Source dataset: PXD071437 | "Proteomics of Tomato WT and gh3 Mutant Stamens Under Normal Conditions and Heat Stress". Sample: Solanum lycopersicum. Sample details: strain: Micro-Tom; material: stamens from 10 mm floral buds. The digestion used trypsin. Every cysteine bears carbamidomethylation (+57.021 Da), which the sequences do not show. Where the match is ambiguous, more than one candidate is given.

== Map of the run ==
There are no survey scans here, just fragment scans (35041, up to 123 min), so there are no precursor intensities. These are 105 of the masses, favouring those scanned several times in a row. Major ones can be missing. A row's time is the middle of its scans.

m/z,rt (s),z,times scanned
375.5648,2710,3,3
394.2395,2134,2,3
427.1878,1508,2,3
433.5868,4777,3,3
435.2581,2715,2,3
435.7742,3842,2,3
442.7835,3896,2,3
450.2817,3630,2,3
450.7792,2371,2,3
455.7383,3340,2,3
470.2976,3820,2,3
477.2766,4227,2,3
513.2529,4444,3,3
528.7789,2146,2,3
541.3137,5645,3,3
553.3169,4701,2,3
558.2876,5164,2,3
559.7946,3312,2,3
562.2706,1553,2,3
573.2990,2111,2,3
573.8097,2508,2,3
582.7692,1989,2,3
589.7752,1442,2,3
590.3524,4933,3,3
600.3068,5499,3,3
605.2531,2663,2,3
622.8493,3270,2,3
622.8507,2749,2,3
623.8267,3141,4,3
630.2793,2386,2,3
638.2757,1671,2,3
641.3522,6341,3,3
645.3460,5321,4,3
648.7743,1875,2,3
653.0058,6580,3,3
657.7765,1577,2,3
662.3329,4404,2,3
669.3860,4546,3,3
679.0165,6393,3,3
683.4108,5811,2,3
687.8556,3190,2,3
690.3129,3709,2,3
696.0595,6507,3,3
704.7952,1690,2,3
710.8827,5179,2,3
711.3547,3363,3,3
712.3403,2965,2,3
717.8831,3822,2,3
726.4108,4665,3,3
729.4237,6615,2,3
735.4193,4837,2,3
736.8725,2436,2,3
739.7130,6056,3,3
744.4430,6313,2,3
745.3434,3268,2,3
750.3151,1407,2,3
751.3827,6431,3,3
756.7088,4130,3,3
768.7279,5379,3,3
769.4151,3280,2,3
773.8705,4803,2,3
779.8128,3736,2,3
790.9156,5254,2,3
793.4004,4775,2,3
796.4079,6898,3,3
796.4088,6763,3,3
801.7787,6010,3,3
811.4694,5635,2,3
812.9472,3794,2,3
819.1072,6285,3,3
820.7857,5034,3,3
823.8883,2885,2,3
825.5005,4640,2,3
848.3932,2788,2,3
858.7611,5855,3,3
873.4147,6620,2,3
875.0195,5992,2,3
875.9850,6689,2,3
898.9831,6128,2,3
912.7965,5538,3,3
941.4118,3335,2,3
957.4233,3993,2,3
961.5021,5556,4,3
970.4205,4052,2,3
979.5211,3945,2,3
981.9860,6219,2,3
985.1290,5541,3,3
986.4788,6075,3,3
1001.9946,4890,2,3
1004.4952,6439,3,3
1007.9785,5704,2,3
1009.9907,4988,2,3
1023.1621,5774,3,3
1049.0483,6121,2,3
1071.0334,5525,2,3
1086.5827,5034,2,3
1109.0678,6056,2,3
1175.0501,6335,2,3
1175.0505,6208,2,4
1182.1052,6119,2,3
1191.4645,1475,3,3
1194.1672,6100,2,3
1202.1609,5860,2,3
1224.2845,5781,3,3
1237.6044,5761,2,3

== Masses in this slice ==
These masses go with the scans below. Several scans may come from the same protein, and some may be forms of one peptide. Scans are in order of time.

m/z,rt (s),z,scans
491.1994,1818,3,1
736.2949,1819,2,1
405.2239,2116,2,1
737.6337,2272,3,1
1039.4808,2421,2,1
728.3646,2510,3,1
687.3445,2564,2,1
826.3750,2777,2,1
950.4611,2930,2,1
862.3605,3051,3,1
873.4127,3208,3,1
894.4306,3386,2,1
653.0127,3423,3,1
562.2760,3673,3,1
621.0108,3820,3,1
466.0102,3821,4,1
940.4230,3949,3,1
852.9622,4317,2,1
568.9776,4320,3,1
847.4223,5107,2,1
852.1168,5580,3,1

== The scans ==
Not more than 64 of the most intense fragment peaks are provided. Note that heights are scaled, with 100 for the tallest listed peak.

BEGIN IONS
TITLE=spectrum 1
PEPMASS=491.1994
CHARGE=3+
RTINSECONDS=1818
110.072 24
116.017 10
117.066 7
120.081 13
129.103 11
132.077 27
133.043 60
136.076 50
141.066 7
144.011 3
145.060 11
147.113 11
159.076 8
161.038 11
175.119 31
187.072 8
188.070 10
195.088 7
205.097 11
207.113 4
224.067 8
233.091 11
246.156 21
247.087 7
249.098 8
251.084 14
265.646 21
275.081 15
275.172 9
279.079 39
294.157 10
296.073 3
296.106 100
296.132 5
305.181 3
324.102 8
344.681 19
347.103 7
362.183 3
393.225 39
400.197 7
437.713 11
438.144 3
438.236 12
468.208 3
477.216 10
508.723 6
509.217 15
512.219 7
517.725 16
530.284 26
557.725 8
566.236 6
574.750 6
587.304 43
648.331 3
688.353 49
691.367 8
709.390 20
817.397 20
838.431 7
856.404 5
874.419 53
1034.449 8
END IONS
What it could be:
1. CYNCGETGHFAR, probability 99%
From: CCHC-type domain-containing protein (A0A3Q7FFT5)
Marked peaks: 175.119 is y1 +R | 246.156 is y2 +A | 393.225 is y3 +F | 530.284 is y4 +H | 265.646 is y4 2+ | 587.304 is y5 +G | 294.157 is y5 2+ | 688.353 is y6 +T | 344.681 is y6 2+ | 817.397 is y7 +E | 874.419 is y8 +G | 437.713 is y8 2+ | 1034.449 is y9 +C | 517.725 is y9 2+ | 574.750 is y10 2+ +N | 324.102 is b2 +CY | 438.144 is b3 +N | 400.197 is y7-H2O 2+ | 856.404 is y8-H2O | 508.723 is y9-H2O 2+ | 509.217 is y9-NH3 2+ | 566.236 is y10-NH3 2+ | 133.043 is a1 | 296.106 is a2 | 141.066 is int(TG-H2O) | 159.076 is int(TG) | 187.072 is int(GE) | 195.088 is int(GH) | 247.087 is int(NC-CO) | 275.081 is int(NC) | 347.103 is int(CGE) | 110.072 is Imm-H | 120.081 is Imm-F | 136.076 is Imm-Y

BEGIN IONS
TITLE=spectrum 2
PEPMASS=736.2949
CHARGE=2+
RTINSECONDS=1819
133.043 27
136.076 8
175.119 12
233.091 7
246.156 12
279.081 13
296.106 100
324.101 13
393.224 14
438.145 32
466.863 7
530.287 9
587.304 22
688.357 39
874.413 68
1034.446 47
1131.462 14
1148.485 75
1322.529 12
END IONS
The same neutral mass as scan 1, at another charge and at about the same time. Recurring here: scan 1's y1, y2, y3, y4, y5, y6, y8 and y9.
What it could be:
1. CYNCGETGHFAR, probability 99%
From: CCHC-type domain-containing protein (A0A3Q7FFT5)
Marked peaks: 175.119 is y1 +R | 246.156 is y2 +A | 393.224 is y3 +F | 530.287 is y4 +H | 587.304 is y5 +G | 688.357 is y6 +T | 874.413 is y8 +GE | 1034.446 is y9 +C | 1148.485 is y10 +N | 324.101 is b2 +CY | 438.145 is b3 +N | 1131.462 is y10-NH3 | 133.043 is a1 | 296.106 is a2 | 136.076 is Imm-Y

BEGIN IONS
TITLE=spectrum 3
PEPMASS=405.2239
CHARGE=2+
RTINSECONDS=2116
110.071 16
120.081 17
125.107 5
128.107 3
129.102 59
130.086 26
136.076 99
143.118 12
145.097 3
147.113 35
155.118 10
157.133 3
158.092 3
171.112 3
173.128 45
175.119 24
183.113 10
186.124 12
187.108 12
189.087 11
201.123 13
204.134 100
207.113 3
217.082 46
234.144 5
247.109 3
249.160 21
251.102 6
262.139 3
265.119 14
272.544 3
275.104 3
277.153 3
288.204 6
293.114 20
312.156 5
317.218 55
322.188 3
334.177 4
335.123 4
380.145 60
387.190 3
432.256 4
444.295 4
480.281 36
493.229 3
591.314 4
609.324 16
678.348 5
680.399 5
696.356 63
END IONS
What it could be:
1. LSEYIGK, probability 99%
From: thioredoxin-dependent peroxiredoxin (2-CP1, A0A3Q7ILV3)
Marked peaks: 147.113 is y1 +K | 204.134 is y2 +G | 317.218 is y3 +I | 480.281 is y4 +Y | 609.324 is y5 +E | 696.356 is y6 +S | 201.123 is b2 +LS | 493.229 is b4 +EY | 129.102 is y1-H2O | 130.086 is y1-NH3 | 186.124 is y2-H2O | 187.108 is y2-NH3 | 591.314 is y5-H2O | 678.348 is y6-H2O | 183.113 is b2-H2O | 312.156 is b3-H2O | 173.128 is a2 | 143.118 is int(IG-CO) | 171.112 is int(IG) | 189.087 is int(SE-CO) | 217.082 is int(SE) | 249.160 is int(YI-CO) | 265.119 is int(EY-CO) | 275.104 is int(EY-H2O) | 277.153 is int(YI) | 293.114 is int(EY) | 334.177 is int(YIG) | 380.145 is int(SEY) | 136.076 is Imm-Y

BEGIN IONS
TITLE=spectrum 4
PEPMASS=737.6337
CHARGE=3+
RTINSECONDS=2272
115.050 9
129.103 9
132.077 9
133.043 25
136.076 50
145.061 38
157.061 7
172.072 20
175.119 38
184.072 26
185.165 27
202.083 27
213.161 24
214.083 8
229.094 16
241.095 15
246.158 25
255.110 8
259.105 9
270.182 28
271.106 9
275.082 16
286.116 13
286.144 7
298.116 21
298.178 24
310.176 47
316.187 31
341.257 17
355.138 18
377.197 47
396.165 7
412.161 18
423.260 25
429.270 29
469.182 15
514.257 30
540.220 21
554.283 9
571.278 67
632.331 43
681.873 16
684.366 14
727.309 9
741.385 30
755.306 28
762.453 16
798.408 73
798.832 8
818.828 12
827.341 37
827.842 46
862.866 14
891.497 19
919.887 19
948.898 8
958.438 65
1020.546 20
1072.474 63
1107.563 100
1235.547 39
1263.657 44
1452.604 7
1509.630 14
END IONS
What it could be:
1. SGGGGGGGAGSGGCYNCGGLGHMAR, probability 99%
From: CCHC-type domain-containing protein (A0A3Q7FFT5)
Marked peaks: 175.119 is y1 +R | 246.158 is y2 +A | 377.197 is y3 +M | 514.257 is y4 +H | 571.278 is y5 +G | 286.144 is y5 2+ | 684.366 is y6 +L | 741.385 is y7 +G | 798.408 is y8 +G | 958.438 is y9 +C | 1072.474 is y10 +N | 1235.547 is y11 +Y | 1452.604 is y13 +GC | 1509.630 is y14 +G | 755.306 is y14 2+ | 798.832 is y15 2+ +S | 827.341 is y16 2+ +G | 862.866 is y17 2+ +A | 919.887 is y19 2+ +GG | 145.061 is b2 +SG | 202.083 is b3 +G | 259.105 is b4 +G | 818.828 is y16-NH3 2+ | 184.072 is b3-H2O | 241.095 is b4-H2O | 298.116 is b5-H2O | 355.138 is b6-H2O | 412.161 is b7-H2O | 469.182 is b8-H2O | 540.220 is b9-H2O | 115.050 is int(GG) | 172.072 is int(GGG) | 229.094 is int(GGGG) | 275.082 is int(NC) | 133.043 is Imm-C(cam) | 136.076 is Imm-Y | 827.842 is y16 2+ 13C

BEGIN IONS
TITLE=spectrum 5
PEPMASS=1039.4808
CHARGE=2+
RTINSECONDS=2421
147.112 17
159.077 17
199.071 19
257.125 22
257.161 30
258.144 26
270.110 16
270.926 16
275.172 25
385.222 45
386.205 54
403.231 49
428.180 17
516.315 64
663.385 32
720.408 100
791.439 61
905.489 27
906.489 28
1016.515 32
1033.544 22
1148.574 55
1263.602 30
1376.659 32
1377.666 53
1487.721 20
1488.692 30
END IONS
What it could be:
1. ASESAQQNNDQNAGFLQQK, probability 99%
From: Uncharacterized protein (LOC101263613, A0A3Q7GLZ3)
Marked peaks: 147.112 is y1 +K | 275.172 is y2 +Q | 403.231 is y3 +Q | 516.315 is y4 +L | 663.385 is y5 +F | 720.408 is y6 +G | 791.439 is y7 +A | 905.489 is y8 +N | 1033.544 is y9 +Q | 1148.574 is y10 +D | 1376.659 is y12 +NN | 159.077 is b2 +AS | 257.161 is y2-H2O | 258.144 is y2-NH3 | 385.222 is y3-H2O | 386.205 is y3-NH3 | 1016.515 is y9-NH3 | 270.110 is b3-H2O | 428.180 is b5-H2O | 257.125 is int(QQ) | 906.489 is y8 13C | 1377.666 is y12 13C

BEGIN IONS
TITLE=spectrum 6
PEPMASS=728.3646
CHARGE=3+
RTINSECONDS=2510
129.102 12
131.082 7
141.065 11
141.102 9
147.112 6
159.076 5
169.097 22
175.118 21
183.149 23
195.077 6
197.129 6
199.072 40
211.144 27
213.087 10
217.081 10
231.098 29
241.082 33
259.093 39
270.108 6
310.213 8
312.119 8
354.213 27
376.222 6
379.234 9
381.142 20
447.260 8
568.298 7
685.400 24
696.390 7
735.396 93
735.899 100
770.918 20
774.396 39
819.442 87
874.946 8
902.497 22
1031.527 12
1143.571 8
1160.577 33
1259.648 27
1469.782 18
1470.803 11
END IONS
What it could be:
1. EEASEPAPIVEEKPTEATQK, probability 99%
From: Uncharacterized protein (LOC101267652, A0A3Q7EPH8)
Marked peaks: 147.112 is y1 +K | 376.222 is y3 +TQ | 447.260 is y4 +A | 774.396 is y7 +PTE | 902.497 is y8 +K | 1031.527 is y9 +E | 1160.577 is y10 +E | 1259.648 is y11 +V | 1469.782 is y13 +PI | 735.396 is y13 2+ | 770.918 is y14 2+ +A | 819.442 is y15 2+ +P | 259.093 is b2 +EE | 129.102 is y1-H2O | 1143.571 is y10-NH3 | 874.946 is y16-H2O 2+ | 241.082 is b2-H2O | 312.119 is b3-H2O | 231.098 is a2 | 131.082 is int(AS-CO) | 141.065 is int(AS-H2O) | 141.102 is int(PA-CO) | 159.076 is int(AS) | 169.097 is int(PA) | 183.149 is int(PI-CO) | 199.072 is int(SE-H2O) | 211.144 is int(PI) | 217.081 is int(SE) | 310.213 is int(PIV) | 379.234 is int(PAPI) | 568.298 is int(PIVEE) | 696.390 is int(PIVEEK) | 735.899 is y13 2+ 13C

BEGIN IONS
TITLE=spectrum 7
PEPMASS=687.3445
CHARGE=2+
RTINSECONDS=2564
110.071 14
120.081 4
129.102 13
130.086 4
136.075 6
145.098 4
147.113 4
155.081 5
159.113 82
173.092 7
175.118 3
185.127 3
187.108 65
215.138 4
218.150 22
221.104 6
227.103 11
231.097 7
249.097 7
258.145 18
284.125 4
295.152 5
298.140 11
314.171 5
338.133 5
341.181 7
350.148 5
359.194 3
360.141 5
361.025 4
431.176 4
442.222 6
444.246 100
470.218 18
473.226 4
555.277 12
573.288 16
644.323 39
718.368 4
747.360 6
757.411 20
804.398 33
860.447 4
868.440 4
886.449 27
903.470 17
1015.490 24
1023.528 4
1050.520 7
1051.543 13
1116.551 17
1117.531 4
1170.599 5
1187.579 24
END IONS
What it could be:
1. SVATEELAEPEAK, probability 99%
From: Uncharacterized protein (LOC101267652, A0A3Q7EPH8)
Marked peaks: 147.113 is y1 +K | 218.150 is y2 +A | 444.246 is y4 +PE | 573.288 is y5 +E | 644.323 is y6 +A | 757.411 is y7 +L | 886.449 is y8 +E | 1015.490 is y9 +E | 1116.551 is y10 +T | 1187.579 is y11 +A | 187.108 is b2 +SV | 258.145 is b3 +A | 359.194 is b4 +T | 129.102 is y1-H2O | 130.086 is y1-NH3 | 555.277 is y5-H2O | 868.440 is y8-H2O | 341.181 is b4-H2O | 470.218 is b5-H2O | 159.113 is a2 | 145.098 is int(AT-CO) | 155.081 is int(AT-H2O) | 173.092 is int(AT) | 185.127 is int(LA) | 227.103 is int(EP) | 231.097 is int(TE) | 298.140 is int(AEP) | 314.171 is int(ELA) | 360.141 is int(TEE) | 431.176 is int(ATEE) | 473.226 is int(TEEL)

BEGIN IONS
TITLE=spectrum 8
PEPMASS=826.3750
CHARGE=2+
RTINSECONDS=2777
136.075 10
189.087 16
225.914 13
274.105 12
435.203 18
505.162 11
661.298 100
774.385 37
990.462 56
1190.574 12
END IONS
What it could be:
1. STGDTSLSELPECQK, probability 90%
From: Alkaline/neutral invertase (LOC101253328, A0A3Q7EU83)
Marked peaks: 435.203 is y3 +CQK | 661.298 is y5 +PE | 774.385 is y6 +L | 990.462 is y8 +SE | 1190.574 is y10 +SL | 189.087 is b2 +ST | 274.105 is int(TGD)

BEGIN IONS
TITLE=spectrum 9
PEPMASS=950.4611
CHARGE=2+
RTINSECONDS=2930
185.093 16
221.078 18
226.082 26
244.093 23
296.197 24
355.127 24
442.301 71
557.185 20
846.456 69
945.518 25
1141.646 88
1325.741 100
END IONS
What it could be:
1. ENEDSPSPVVSSTEPVVK, probability 90%
From: Uncharacterized protein (LOC101267652, A0A3Q7EPH8)
Marked peaks: 442.301 is y4 | 846.456 is y8 | 945.518 is y9 +V | 1141.646 is y11 +PV | 1325.741 is y13 +PS | 244.093 is b2 +EN | 226.082 is b2-H2O | 355.127 is b3-H2O | 557.185 is b5-H2O | 185.093 is int(SP) | 296.197 is int(PVV)

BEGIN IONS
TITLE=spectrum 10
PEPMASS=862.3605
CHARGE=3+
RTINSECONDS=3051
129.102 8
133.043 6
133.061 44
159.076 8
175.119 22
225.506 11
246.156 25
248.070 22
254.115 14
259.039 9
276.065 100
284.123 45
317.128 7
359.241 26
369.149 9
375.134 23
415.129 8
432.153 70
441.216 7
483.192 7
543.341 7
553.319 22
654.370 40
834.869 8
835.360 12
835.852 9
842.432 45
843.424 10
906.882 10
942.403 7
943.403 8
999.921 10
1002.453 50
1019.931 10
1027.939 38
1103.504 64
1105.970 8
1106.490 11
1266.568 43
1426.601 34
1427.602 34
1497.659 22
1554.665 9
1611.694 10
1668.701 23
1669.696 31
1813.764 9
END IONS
What it could be:
1. DCVGVGGGAGSGGGACYTCGMTGHIAR, probability 99%
From: CCHC-type domain-containing protein (A0A3Q7FFT5)
Marked peaks: 175.119 is y1 +R | 246.156 is y2 +A | 359.241 is y3 +I | 553.319 is y5 +GH | 654.370 is y6 +T | 842.432 is y8 +GM | 1002.453 is y9 +C | 1103.504 is y10 +T | 1266.568 is y11 +Y | 1426.601 is y12 +C | 1497.659 is y13 +A | 1554.665 is y14 +G | 1611.694 is y15 +G | 1668.701 is y16 +G | 906.882 is y18 2+ +GS | 942.403 is y19 2+ +A | 1027.939 is y22 2+ +GGG | 1105.970 is y24 2+ +GV | 276.065 is b2 +DC | 375.134 is b3 +V | 432.153 is b4 +G | 248.070 is a2 | 159.076 is int(TG) | 317.128 is int(CVG) | 133.043 is Imm-C(cam) | 1427.602 is y12 13C | 1669.696 is y16 13C

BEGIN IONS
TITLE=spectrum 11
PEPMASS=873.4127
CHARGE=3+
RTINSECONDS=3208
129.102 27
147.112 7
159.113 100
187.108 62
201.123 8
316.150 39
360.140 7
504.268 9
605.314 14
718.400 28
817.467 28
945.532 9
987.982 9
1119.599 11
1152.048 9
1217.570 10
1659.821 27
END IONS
What it could be:
1. SVEVDDGEKPNAEESSQVITEEVK, probability 90%
From: Uncharacterized protein (LOC101267652, A0A3Q7EPH8)
Marked peaks: 147.112 is y1 +K | 504.268 is y4 +EEV | 605.314 is y5 +T | 718.400 is y6 +I | 817.467 is y7 +V | 945.532 is y8 +Q | 1119.599 is y10 +SS | 1659.821 is y15 | 1152.048 is y21 2+ | 187.108 is b2 +SV | 316.150 is b3 +E | 129.102 is y1-H2O | 159.113 is a2 | 360.140 is int(TEE)

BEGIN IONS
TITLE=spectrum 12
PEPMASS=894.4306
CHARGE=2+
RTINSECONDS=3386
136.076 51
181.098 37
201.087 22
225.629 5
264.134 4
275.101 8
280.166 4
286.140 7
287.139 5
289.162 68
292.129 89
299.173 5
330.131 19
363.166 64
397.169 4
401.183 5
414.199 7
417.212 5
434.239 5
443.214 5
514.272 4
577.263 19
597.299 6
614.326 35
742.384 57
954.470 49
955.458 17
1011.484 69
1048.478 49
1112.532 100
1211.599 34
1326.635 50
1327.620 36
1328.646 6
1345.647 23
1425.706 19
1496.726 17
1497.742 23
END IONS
What it could be:
1. AEELPSIPATSAESEEK, probability 90%
From: Uncharacterized protein (LOC101267652, A0A3Q7EPH8)
Marked peaks: 1048.478 is y10 | 1345.647 is y13 +PSI | 201.087 is b2 +AE | 330.131 is b3 +E | 443.214 is b4 +L

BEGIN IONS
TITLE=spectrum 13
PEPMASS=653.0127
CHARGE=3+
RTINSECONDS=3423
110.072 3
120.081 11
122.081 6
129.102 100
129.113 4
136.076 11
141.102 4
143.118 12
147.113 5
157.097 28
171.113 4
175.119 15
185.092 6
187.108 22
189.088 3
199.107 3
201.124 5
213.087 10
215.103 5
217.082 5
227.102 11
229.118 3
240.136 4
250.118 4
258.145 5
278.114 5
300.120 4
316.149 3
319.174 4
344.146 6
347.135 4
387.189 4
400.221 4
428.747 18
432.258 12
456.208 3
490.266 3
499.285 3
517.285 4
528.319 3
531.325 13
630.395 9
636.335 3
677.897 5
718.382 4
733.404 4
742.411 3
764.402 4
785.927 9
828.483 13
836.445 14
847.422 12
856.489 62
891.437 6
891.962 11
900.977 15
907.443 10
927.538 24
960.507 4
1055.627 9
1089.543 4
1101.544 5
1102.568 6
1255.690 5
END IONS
What it could be:
1. GVETSEVAEKAPEVVIGSR, probability 99%
From: Uncharacterized protein (LOC101267652, A0A3Q7EPH8)
Marked peaks: 175.119 is y1 +R | 319.174 is y3 +GS | 432.258 is y4 +I | 531.325 is y5 +V | 630.395 is y6 +V | 856.489 is y8 +PE | 428.747 is y8 2+ | 927.538 is y9 +A | 1055.627 is y10 +K | 528.319 is y10 2+ | 1255.690 is y12 +AE | 677.897 is y13 2+ +V | 742.411 is y14 2+ +E | 785.927 is y15 2+ +S | 836.445 is y16 2+ +T | 900.977 is y17 2+ +E | 157.097 is b2 +GV | 387.189 is b4 +ET | 1101.544 is b11 | 891.962 is b18 2+ | 733.404 is y14-H2O 2+ | 456.208 is b5-H2O | 129.102 is a2 | 258.145 is a3 | 143.118 is int(VA-CO) | 171.113 is int(VA) | 189.088 is int(TS) | 199.107 is int(PE-CO) | 201.124 is int(VE-CO) | 217.082 is int(SE) | 227.102 is int(PE) | 229.118 is int(VE) | 316.149 is int(SEV) | 400.221 is int(AEKA) | 129.113 is Imm-R

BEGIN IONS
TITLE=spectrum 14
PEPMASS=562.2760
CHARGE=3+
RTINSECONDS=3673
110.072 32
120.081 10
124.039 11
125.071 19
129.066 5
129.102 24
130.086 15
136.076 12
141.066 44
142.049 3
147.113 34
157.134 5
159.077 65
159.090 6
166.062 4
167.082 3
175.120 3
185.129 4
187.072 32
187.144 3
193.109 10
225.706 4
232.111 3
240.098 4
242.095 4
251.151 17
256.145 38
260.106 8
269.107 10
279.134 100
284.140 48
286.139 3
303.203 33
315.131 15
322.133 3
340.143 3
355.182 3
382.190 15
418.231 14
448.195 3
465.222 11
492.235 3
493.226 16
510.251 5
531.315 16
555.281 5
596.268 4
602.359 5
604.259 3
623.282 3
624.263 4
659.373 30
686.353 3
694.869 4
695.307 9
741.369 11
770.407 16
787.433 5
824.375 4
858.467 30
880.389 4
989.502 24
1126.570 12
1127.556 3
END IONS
What it could be:
1. GEQMIHMAQGAIDGVK, probability 99%
From: Uncharacterized protein (LOC101263613, A0A3Q7GLZ3)
Marked peaks: 147.113 is y1 +K | 303.203 is y3 +GV | 418.231 is y4 +D | 531.315 is y5 +I | 659.373 is y7 +GA | 787.433 is y8 +Q | 858.467 is y9 +A | 989.502 is y10 +M | 1126.570 is y11 +H | 187.072 is b2 +GE | 315.131 is b3 +Q | 129.102 is y1-H2O | 130.086 is y1-NH3 | 770.407 is y8-NH3 | 555.281 is y11-NH3 2+ | 741.369 is y14-NH3 2+ | 880.389 is b8-H2O | 159.077 is a2 | 129.066 is int(GA) | 157.134 is int(AI-CO) | 185.129 is int(AI) | 232.111 is int(QM-CO) | 251.151 is int(IH) | 260.106 is int(QM) | 269.107 is int(HM) | 286.139 is int(IDG) | 340.143 is int(HMA) | 382.190 is int(MIH) | 510.251 is int(QMIH) | 110.072 is Imm-H

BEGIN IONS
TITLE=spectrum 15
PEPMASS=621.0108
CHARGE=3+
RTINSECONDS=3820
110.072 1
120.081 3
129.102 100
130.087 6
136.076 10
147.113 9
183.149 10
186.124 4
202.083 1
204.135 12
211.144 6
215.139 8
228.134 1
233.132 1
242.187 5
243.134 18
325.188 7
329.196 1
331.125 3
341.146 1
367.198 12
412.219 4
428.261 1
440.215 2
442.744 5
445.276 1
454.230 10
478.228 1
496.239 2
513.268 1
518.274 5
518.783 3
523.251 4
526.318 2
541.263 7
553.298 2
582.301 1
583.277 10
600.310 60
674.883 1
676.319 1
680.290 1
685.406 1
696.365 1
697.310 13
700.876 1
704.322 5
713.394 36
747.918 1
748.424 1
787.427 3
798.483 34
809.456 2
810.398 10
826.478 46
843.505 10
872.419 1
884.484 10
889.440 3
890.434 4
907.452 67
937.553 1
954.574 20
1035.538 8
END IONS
What it could be:
1. RTAVGDLLKPLNSEYGK, probability 99%
From: Photosystem II reaction center protein H (psbH, Q2MI72)
Marked peaks: 147.113 is y1 +K | 204.135 is y2 +G | 367.198 is y3 +Y | 496.239 is y4 +E | 583.277 is y5 +S | 697.310 is y6 +N | 810.398 is y7 +L | 907.452 is y8 +P | 454.230 is y8 2+ | 1035.538 is y9 +K | 518.274 is y9 2+ | 329.196 is b3 +RTA | 428.261 is b4 +V | 600.310 is b6 +GD | 713.394 is b7 +L | 826.478 is b8 +L | 954.574 is b9 +K | 526.318 is b10 2+ +P | 747.918 is b14 2+ | 129.102 is y1-H2O | 130.087 is y1-NH3 | 186.124 is y2-H2O | 478.228 is y4-H2O | 680.290 is y6-NH3 | 889.440 is y8-H2O | 890.434 is y8-NH3 | 582.301 is b6-H2O | 696.365 is b7-NH3 | 809.456 is b8-NH3 | 937.553 is b9-NH3 | 674.883 is b13-NH3 2+ | 798.483 is a8 | 183.149 is int(PL-CO) | 202.083 is int(NS) | 211.144 is int(PL) | 228.134 is int(LN) | 242.187 is int(LK) | 325.188 is int(PLN) | 331.125 is int(NSE) | 412.219 is int(PLNS) | 541.263 is int(PLNSE) | 704.322 is int(PLNSEY) | 136.076 is Imm-Y | 748.424 is b14 2+ 13C

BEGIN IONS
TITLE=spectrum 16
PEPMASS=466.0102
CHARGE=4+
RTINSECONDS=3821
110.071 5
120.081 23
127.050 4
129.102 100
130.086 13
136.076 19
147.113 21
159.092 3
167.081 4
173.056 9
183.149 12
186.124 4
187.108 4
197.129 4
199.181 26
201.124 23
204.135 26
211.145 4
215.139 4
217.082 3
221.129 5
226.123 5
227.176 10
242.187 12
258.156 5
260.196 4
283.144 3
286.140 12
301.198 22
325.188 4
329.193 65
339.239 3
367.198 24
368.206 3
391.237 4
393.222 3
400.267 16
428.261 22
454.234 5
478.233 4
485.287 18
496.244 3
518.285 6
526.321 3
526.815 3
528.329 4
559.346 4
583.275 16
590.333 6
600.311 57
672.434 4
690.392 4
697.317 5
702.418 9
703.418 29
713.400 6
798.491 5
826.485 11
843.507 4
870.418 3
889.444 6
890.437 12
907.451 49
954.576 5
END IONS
The same neutral mass as scan 15, in a different charge state and at about the same time. Shared peaks include scan 15's y2, y3, y4, y5, y6, y8, y8 2+ and y9 2+.
What it could be:
1. RTAVGDLLKPLNSEYGK, probability 99%
From: Photosystem II reaction center protein H (psbH, Q2MI72)
Marked peaks: 147.113 is y1 +K | 204.135 is y2 +G | 367.198 is y3 +Y | 496.244 is y4 +E | 583.275 is y5 +S | 697.317 is y6 +N | 907.451 is y8 +PL | 454.234 is y8 2+ | 518.285 is y9 2+ +K | 258.156 is b2 +RT | 329.193 is b3 +A | 428.261 is b4 +V | 485.287 is b5 +G | 600.311 is b6 +D | 713.400 is b7 +L | 826.485 is b8 +L | 954.576 is b9 +K | 526.321 is b10 2+ +P | 129.102 is y1-H2O | 130.086 is y1-NH3 | 186.124 is y2-H2O | 187.108 is y2-NH3 | 478.233 is y4-H2O | 889.444 is y8-H2O | 890.437 is y8-NH3 | 301.198 is a3 | 400.267 is a4 | 798.491 is a8 | 173.056 is int(GD) | 183.149 is int(PL-CO) | 199.181 is int(LL-CO) | 211.145 is int(PL) | 217.082 is int(SE) | 227.176 is int(LL) | 242.187 is int(LK) | 286.140 is int(GDL) | 325.188 is int(PLN) | 339.239 is int(LKP) | 136.076 is Imm-Y

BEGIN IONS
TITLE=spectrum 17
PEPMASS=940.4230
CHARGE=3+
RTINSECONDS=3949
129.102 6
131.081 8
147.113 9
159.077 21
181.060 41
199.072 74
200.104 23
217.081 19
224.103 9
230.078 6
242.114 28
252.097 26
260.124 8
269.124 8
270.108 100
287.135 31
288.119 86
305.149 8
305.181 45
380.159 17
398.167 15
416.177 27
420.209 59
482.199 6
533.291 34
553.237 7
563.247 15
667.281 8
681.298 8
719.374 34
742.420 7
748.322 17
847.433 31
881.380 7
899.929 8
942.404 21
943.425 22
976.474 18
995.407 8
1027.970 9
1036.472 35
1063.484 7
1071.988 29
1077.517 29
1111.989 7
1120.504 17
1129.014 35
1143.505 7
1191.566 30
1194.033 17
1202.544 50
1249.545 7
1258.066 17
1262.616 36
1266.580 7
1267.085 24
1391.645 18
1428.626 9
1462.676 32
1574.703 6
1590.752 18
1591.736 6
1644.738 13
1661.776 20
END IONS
What it could be:
1. [Acetyl]-SSAQFNAGESHAQAEANTEQWIDSAK, probability 99%
From: Uncharacterized protein (LOC101263613, A0A3Q7GLZ3)
Marked peaks: 147.113 is y1 +K | 305.181 is y3 +SA | 420.209 is y4 +D | 533.291 is y5 +I | 719.374 is y6 +W | 847.433 is y7 +Q | 976.474 is y8 +E | 1077.517 is y9 +T | 1191.566 is y10 +N | 1262.616 is y11 +A | 1391.645 is y12 +E | 1462.676 is y13 +A | 1590.752 is y14 +Q | 1661.776 is y15 +A | 899.929 is y16 2+ +H | 943.425 is y17 2+ +S | 1036.472 is y19 2+ +GE | 1071.988 is y20 2+ +A | 1129.014 is y21 2+ +N | 1202.544 is y22 2+ +F | 1266.580 is y23 2+ +Q | 217.081 is b2 +[Acetyl]-SS | 288.119 is b3 +A | 416.177 is b4 +Q | 563.247 is b5 +F | 748.322 is b7 +NA | 1428.626 is b14 | 129.102 is y1-H2O | 1644.738 is y15-NH3 | 1027.970 is y19-NH3 2+ | 1063.484 is y20-NH3 2+ | 1120.504 is y21-NH3 2+ | 1194.033 is y22-NH3 2+ | 199.072 is b2-H2O | 270.108 is b3-H2O | 398.167 is b4-H2O | 1249.545 is b23-NH3 2+ | 260.124 is a3 | 131.081 is int(SA-CO) | 159.077 is int(SA) | 200.104 is int(AQ) | 269.124 is int(SAQ-H2O) | 287.135 is int(SAQ)

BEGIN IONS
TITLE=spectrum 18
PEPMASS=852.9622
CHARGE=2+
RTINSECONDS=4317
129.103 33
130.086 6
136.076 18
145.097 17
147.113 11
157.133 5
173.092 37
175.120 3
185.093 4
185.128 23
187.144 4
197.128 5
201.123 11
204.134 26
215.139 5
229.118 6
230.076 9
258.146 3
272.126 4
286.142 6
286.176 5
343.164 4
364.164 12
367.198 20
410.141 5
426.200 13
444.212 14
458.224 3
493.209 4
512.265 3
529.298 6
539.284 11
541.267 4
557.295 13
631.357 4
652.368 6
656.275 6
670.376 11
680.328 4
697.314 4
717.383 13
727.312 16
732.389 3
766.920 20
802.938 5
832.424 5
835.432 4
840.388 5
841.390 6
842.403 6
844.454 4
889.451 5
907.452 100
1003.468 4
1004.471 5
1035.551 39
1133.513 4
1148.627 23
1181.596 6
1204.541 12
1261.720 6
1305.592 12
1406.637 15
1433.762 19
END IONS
Compared with scan 15, the neutral mass is about 156.10 Da lighter. Shared peaks include scan 15's y1, y2, y3, y6, y8 and y9. Moved by the same mass: that scan's b3 to 173.092 (b2 here), b6 to 444.212 (b5 here), b7 to 557.295 (b6 here), b8 to 670.376 (b7 here).
What it could be:
1. TAVGDLLKPLNSEYGK, probability 99%
From: Photosystem II reaction center protein H (psbH, Q2MI72)
Marked peaks: 147.113 is y1 +K | 204.134 is y2 +G | 367.198 is y3 +Y | 697.314 is y6 +NSE | 907.452 is y8 +PL | 1035.551 is y9 +K | 1148.627 is y10 +L | 1261.720 is y11 +L | 631.357 is y11 2+ | 1433.762 is y13 +GD | 717.383 is y13 2+ | 766.920 is y14 2+ +V | 173.092 is b2 +TA | 444.212 is b5 +VGD | 557.295 is b6 +L | 670.376 is b7 +L | 129.103 is y1-H2O | 130.086 is y1-NH3 | 889.451 is y8-H2O | 426.200 is b5-H2O | 539.284 is b6-H2O | 652.368 is b7-H2O | 145.097 is a2 | 529.298 is a6 | 844.454 is parent-NH3 2+ | 201.123 is int(DL-CO) | 229.118 is int(DL) | 272.126 is int(VGD) | 286.142 is int(GDL) | 136.076 is Imm-Y

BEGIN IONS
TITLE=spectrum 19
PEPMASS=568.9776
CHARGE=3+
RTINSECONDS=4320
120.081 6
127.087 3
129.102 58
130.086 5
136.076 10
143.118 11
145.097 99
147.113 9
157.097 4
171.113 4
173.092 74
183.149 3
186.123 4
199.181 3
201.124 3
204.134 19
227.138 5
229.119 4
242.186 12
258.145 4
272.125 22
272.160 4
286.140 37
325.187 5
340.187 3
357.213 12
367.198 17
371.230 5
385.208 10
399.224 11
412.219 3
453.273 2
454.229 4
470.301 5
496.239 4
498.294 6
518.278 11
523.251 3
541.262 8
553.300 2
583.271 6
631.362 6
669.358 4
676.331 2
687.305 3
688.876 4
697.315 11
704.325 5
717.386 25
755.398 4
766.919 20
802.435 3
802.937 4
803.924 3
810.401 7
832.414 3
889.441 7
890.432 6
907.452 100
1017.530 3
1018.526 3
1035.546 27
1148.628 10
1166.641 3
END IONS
The same neutral mass as scan 18, at another charge and at about the same time. The peaks in common include scan 18's y3, y6, y8, y9, y10, y11 2+, y13 2+ and y14 2+.
What it could be:
1. TAVGDLLKPLNSEYGK, probability 99%
From: Photosystem II reaction center protein H (psbH, Q2MI72)
Marked peaks: 147.113 is y1 +K | 204.134 is y2 +G | 367.198 is y3 +Y | 496.239 is y4 +E | 583.271 is y5 +S | 697.315 is y6 +N | 810.401 is y7 +L | 907.452 is y8 +P | 454.229 is y8 2+ | 1035.546 is y9 +K | 518.278 is y9 2+ | 1148.628 is y10 +L | 631.362 is y11 2+ +L | 688.876 is y12 2+ +D | 717.386 is y13 2+ +G | 766.919 is y14 2+ +V | 802.435 is y15 2+ +A | 173.092 is b2 +TA | 272.160 is b3 +V | 129.102 is y1-H2O | 130.086 is y1-NH3 | 186.123 is y2-H2O | 889.441 is y8-H2O | 890.432 is y8-NH3 | 1017.530 is y9-H2O | 1018.526 is y9-NH3 | 145.097 is a2 | 143.118 is int(AV-CO) | 157.097 is int(VG) | 171.113 is int(AV) | 201.124 is int(DL-CO) | 229.119 is int(DL) | 242.186 is int(LK) | 272.125 is int(VGD) | 286.140 is int(GDL) | 325.187 is int(PLN) | 385.208 is int(VGDL) | 399.224 is int(GDLL) | 412.219 is int(PLNS) | 470.301 is int(DLLK) | 541.262 is int(PLNSE) | 704.325 is int(PLNSEY) | 136.076 is Imm-Y | 802.937 is y15 2+ 13C

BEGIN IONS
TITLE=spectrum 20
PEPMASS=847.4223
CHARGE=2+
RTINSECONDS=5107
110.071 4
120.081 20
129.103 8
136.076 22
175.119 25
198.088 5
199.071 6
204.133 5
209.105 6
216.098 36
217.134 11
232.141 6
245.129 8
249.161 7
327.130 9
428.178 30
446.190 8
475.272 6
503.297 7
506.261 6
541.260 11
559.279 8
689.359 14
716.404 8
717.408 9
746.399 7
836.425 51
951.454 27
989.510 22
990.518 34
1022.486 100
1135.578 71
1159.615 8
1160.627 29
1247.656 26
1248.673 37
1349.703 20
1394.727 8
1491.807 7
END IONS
What it could be:
1. NTETLIADFGESAIGR, probability 99%
From: Alkaline/neutral invertase (LOC101253328, A0A3Q7EU83)
Marked peaks: 175.119 is y1 +R | 232.141 is y2 +G | 503.297 is y5 +SAI | 689.359 is y7 +GE | 836.425 is y8 +F | 951.454 is y9 +D | 1022.486 is y10 +A | 1135.578 is y11 +I | 1248.673 is y12 +L | 1349.703 is y13 +T | 216.098 is b2 +NT | 446.190 is b4 +ET | 559.279 is b5 +L | 198.088 is b2-H2O | 199.071 is b2-NH3 | 327.130 is b3-H2O | 428.178 is b4-H2O | 541.260 is b5-H2O | 120.081 is Imm-F

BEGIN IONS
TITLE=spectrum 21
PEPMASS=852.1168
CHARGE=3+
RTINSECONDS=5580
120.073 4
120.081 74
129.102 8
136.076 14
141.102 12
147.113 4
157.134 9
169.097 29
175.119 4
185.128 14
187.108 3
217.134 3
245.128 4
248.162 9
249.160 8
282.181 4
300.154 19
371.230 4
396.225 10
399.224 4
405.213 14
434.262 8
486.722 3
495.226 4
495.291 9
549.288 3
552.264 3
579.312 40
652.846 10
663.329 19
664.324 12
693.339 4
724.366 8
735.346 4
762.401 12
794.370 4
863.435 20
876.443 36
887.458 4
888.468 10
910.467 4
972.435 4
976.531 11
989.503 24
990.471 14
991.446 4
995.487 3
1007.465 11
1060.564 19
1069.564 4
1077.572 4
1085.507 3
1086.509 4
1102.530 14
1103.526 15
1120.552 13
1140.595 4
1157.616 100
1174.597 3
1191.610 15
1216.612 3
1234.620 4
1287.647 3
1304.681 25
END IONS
What it could be: no reliable match

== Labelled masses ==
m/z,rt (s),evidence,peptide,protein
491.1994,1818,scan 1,CYNCGETGHFAR,CCHC-type domain-containing protein (A0A3Q7FFT5)
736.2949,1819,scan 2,CYNCGETGHFAR,CCHC-type domain-containing protein (A0A3Q7FFT5)
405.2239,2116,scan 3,LSEYIGK,2-CP1
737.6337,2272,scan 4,SGGGGGGGAGSGGCYNCGGLGHMAR,CCHC-type domain-containing protein (A0A3Q7FFT5)
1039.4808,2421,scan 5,ASESAQQNNDQNAGFLQQK,Uncharacterized protein (A0A3Q7GLZ3)
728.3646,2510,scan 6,EEASEPAPIVEEKPTEATQK,Uncharacterized protein (A0A3Q7EPH8)
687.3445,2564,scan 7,SVATEELAEPEAK,Uncharacterized protein (A0A3Q7EPH8)
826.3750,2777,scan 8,STGDTSLSELPECQK,Alkaline/neutral invertase (A0A3Q7EU83)
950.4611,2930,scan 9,ENEDSPSPVVSSTEPVVK,Uncharacterized protein (A0A3Q7EPH8)
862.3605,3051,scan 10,DCVGVGGGAGSGGGACYTCGMTGHIAR,CCHC-type domain-containing protein (A0A3Q7FFT5)
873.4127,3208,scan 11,SVEVDDGEKPNAEESSQVITEEVK,Uncharacterized protein (A0A3Q7EPH8)
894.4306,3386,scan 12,AEELPSIPATSAESEEK,Uncharacterized protein (A0A3Q7EPH8)
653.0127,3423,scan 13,GVETSEVAEKAPEVVIGSR,Uncharacterized protein (A0A3Q7EPH8)
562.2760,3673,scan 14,GEQMIHMAQGAIDGVK,Uncharacterized protein (A0A3Q7GLZ3)
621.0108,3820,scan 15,RTAVGDLLKPLNSEYGK,psbH
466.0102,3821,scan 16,RTAVGDLLKPLNSEYGK,psbH
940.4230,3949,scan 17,[Acetyl]-SSAQFNAGESHAQAEANTEQWIDSAK,Uncharacterized protein (A0A3Q7GLZ3)
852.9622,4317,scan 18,TAVGDLLKPLNSEYGK,psbH
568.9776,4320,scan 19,TAVGDLLKPLNSEYGK,psbH
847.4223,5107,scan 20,NTETLIADFGESAIGR,Alkaline/neutral invertase (A0A3Q7EU83)
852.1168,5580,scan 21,no label,-

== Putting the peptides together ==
- Scans 1, 2, 4 and 10: 3 peptides of CCHC-type domain-containing protein (A0A3Q7FFT5). These scans cover residues 61-87, 92-116 and 177-188 of its 196 residues.
- Scans 5, 14 and 17: 3 peptides of Uncharacterized protein (LOC101263613, A0A3Q7GLZ3). These scans cover residues 2-27 and 44-78 of its 88 residues.
- Scans 6, 7, 9, 11, 12 and 13: 6 peptides of Uncharacterized protein (LOC101267652, A0A3Q7EPH8). These scans cover residues 40-57, 81-104, 332-348, 472-491 and 593-624 of its 751 residues.
- Scans 8 and 20: 2 peptides of Alkaline/neutral invertase (LOC101253328, A0A3Q7EU83). These scans cover residues 204-219 and 239-253 of its 568 residues.
- Scans 15, 16, 18 and 19: 2 peptides of Photosystem II reaction center protein H (psbH, Q2MI72). These scans cover residues 16-32 of its 73 residues.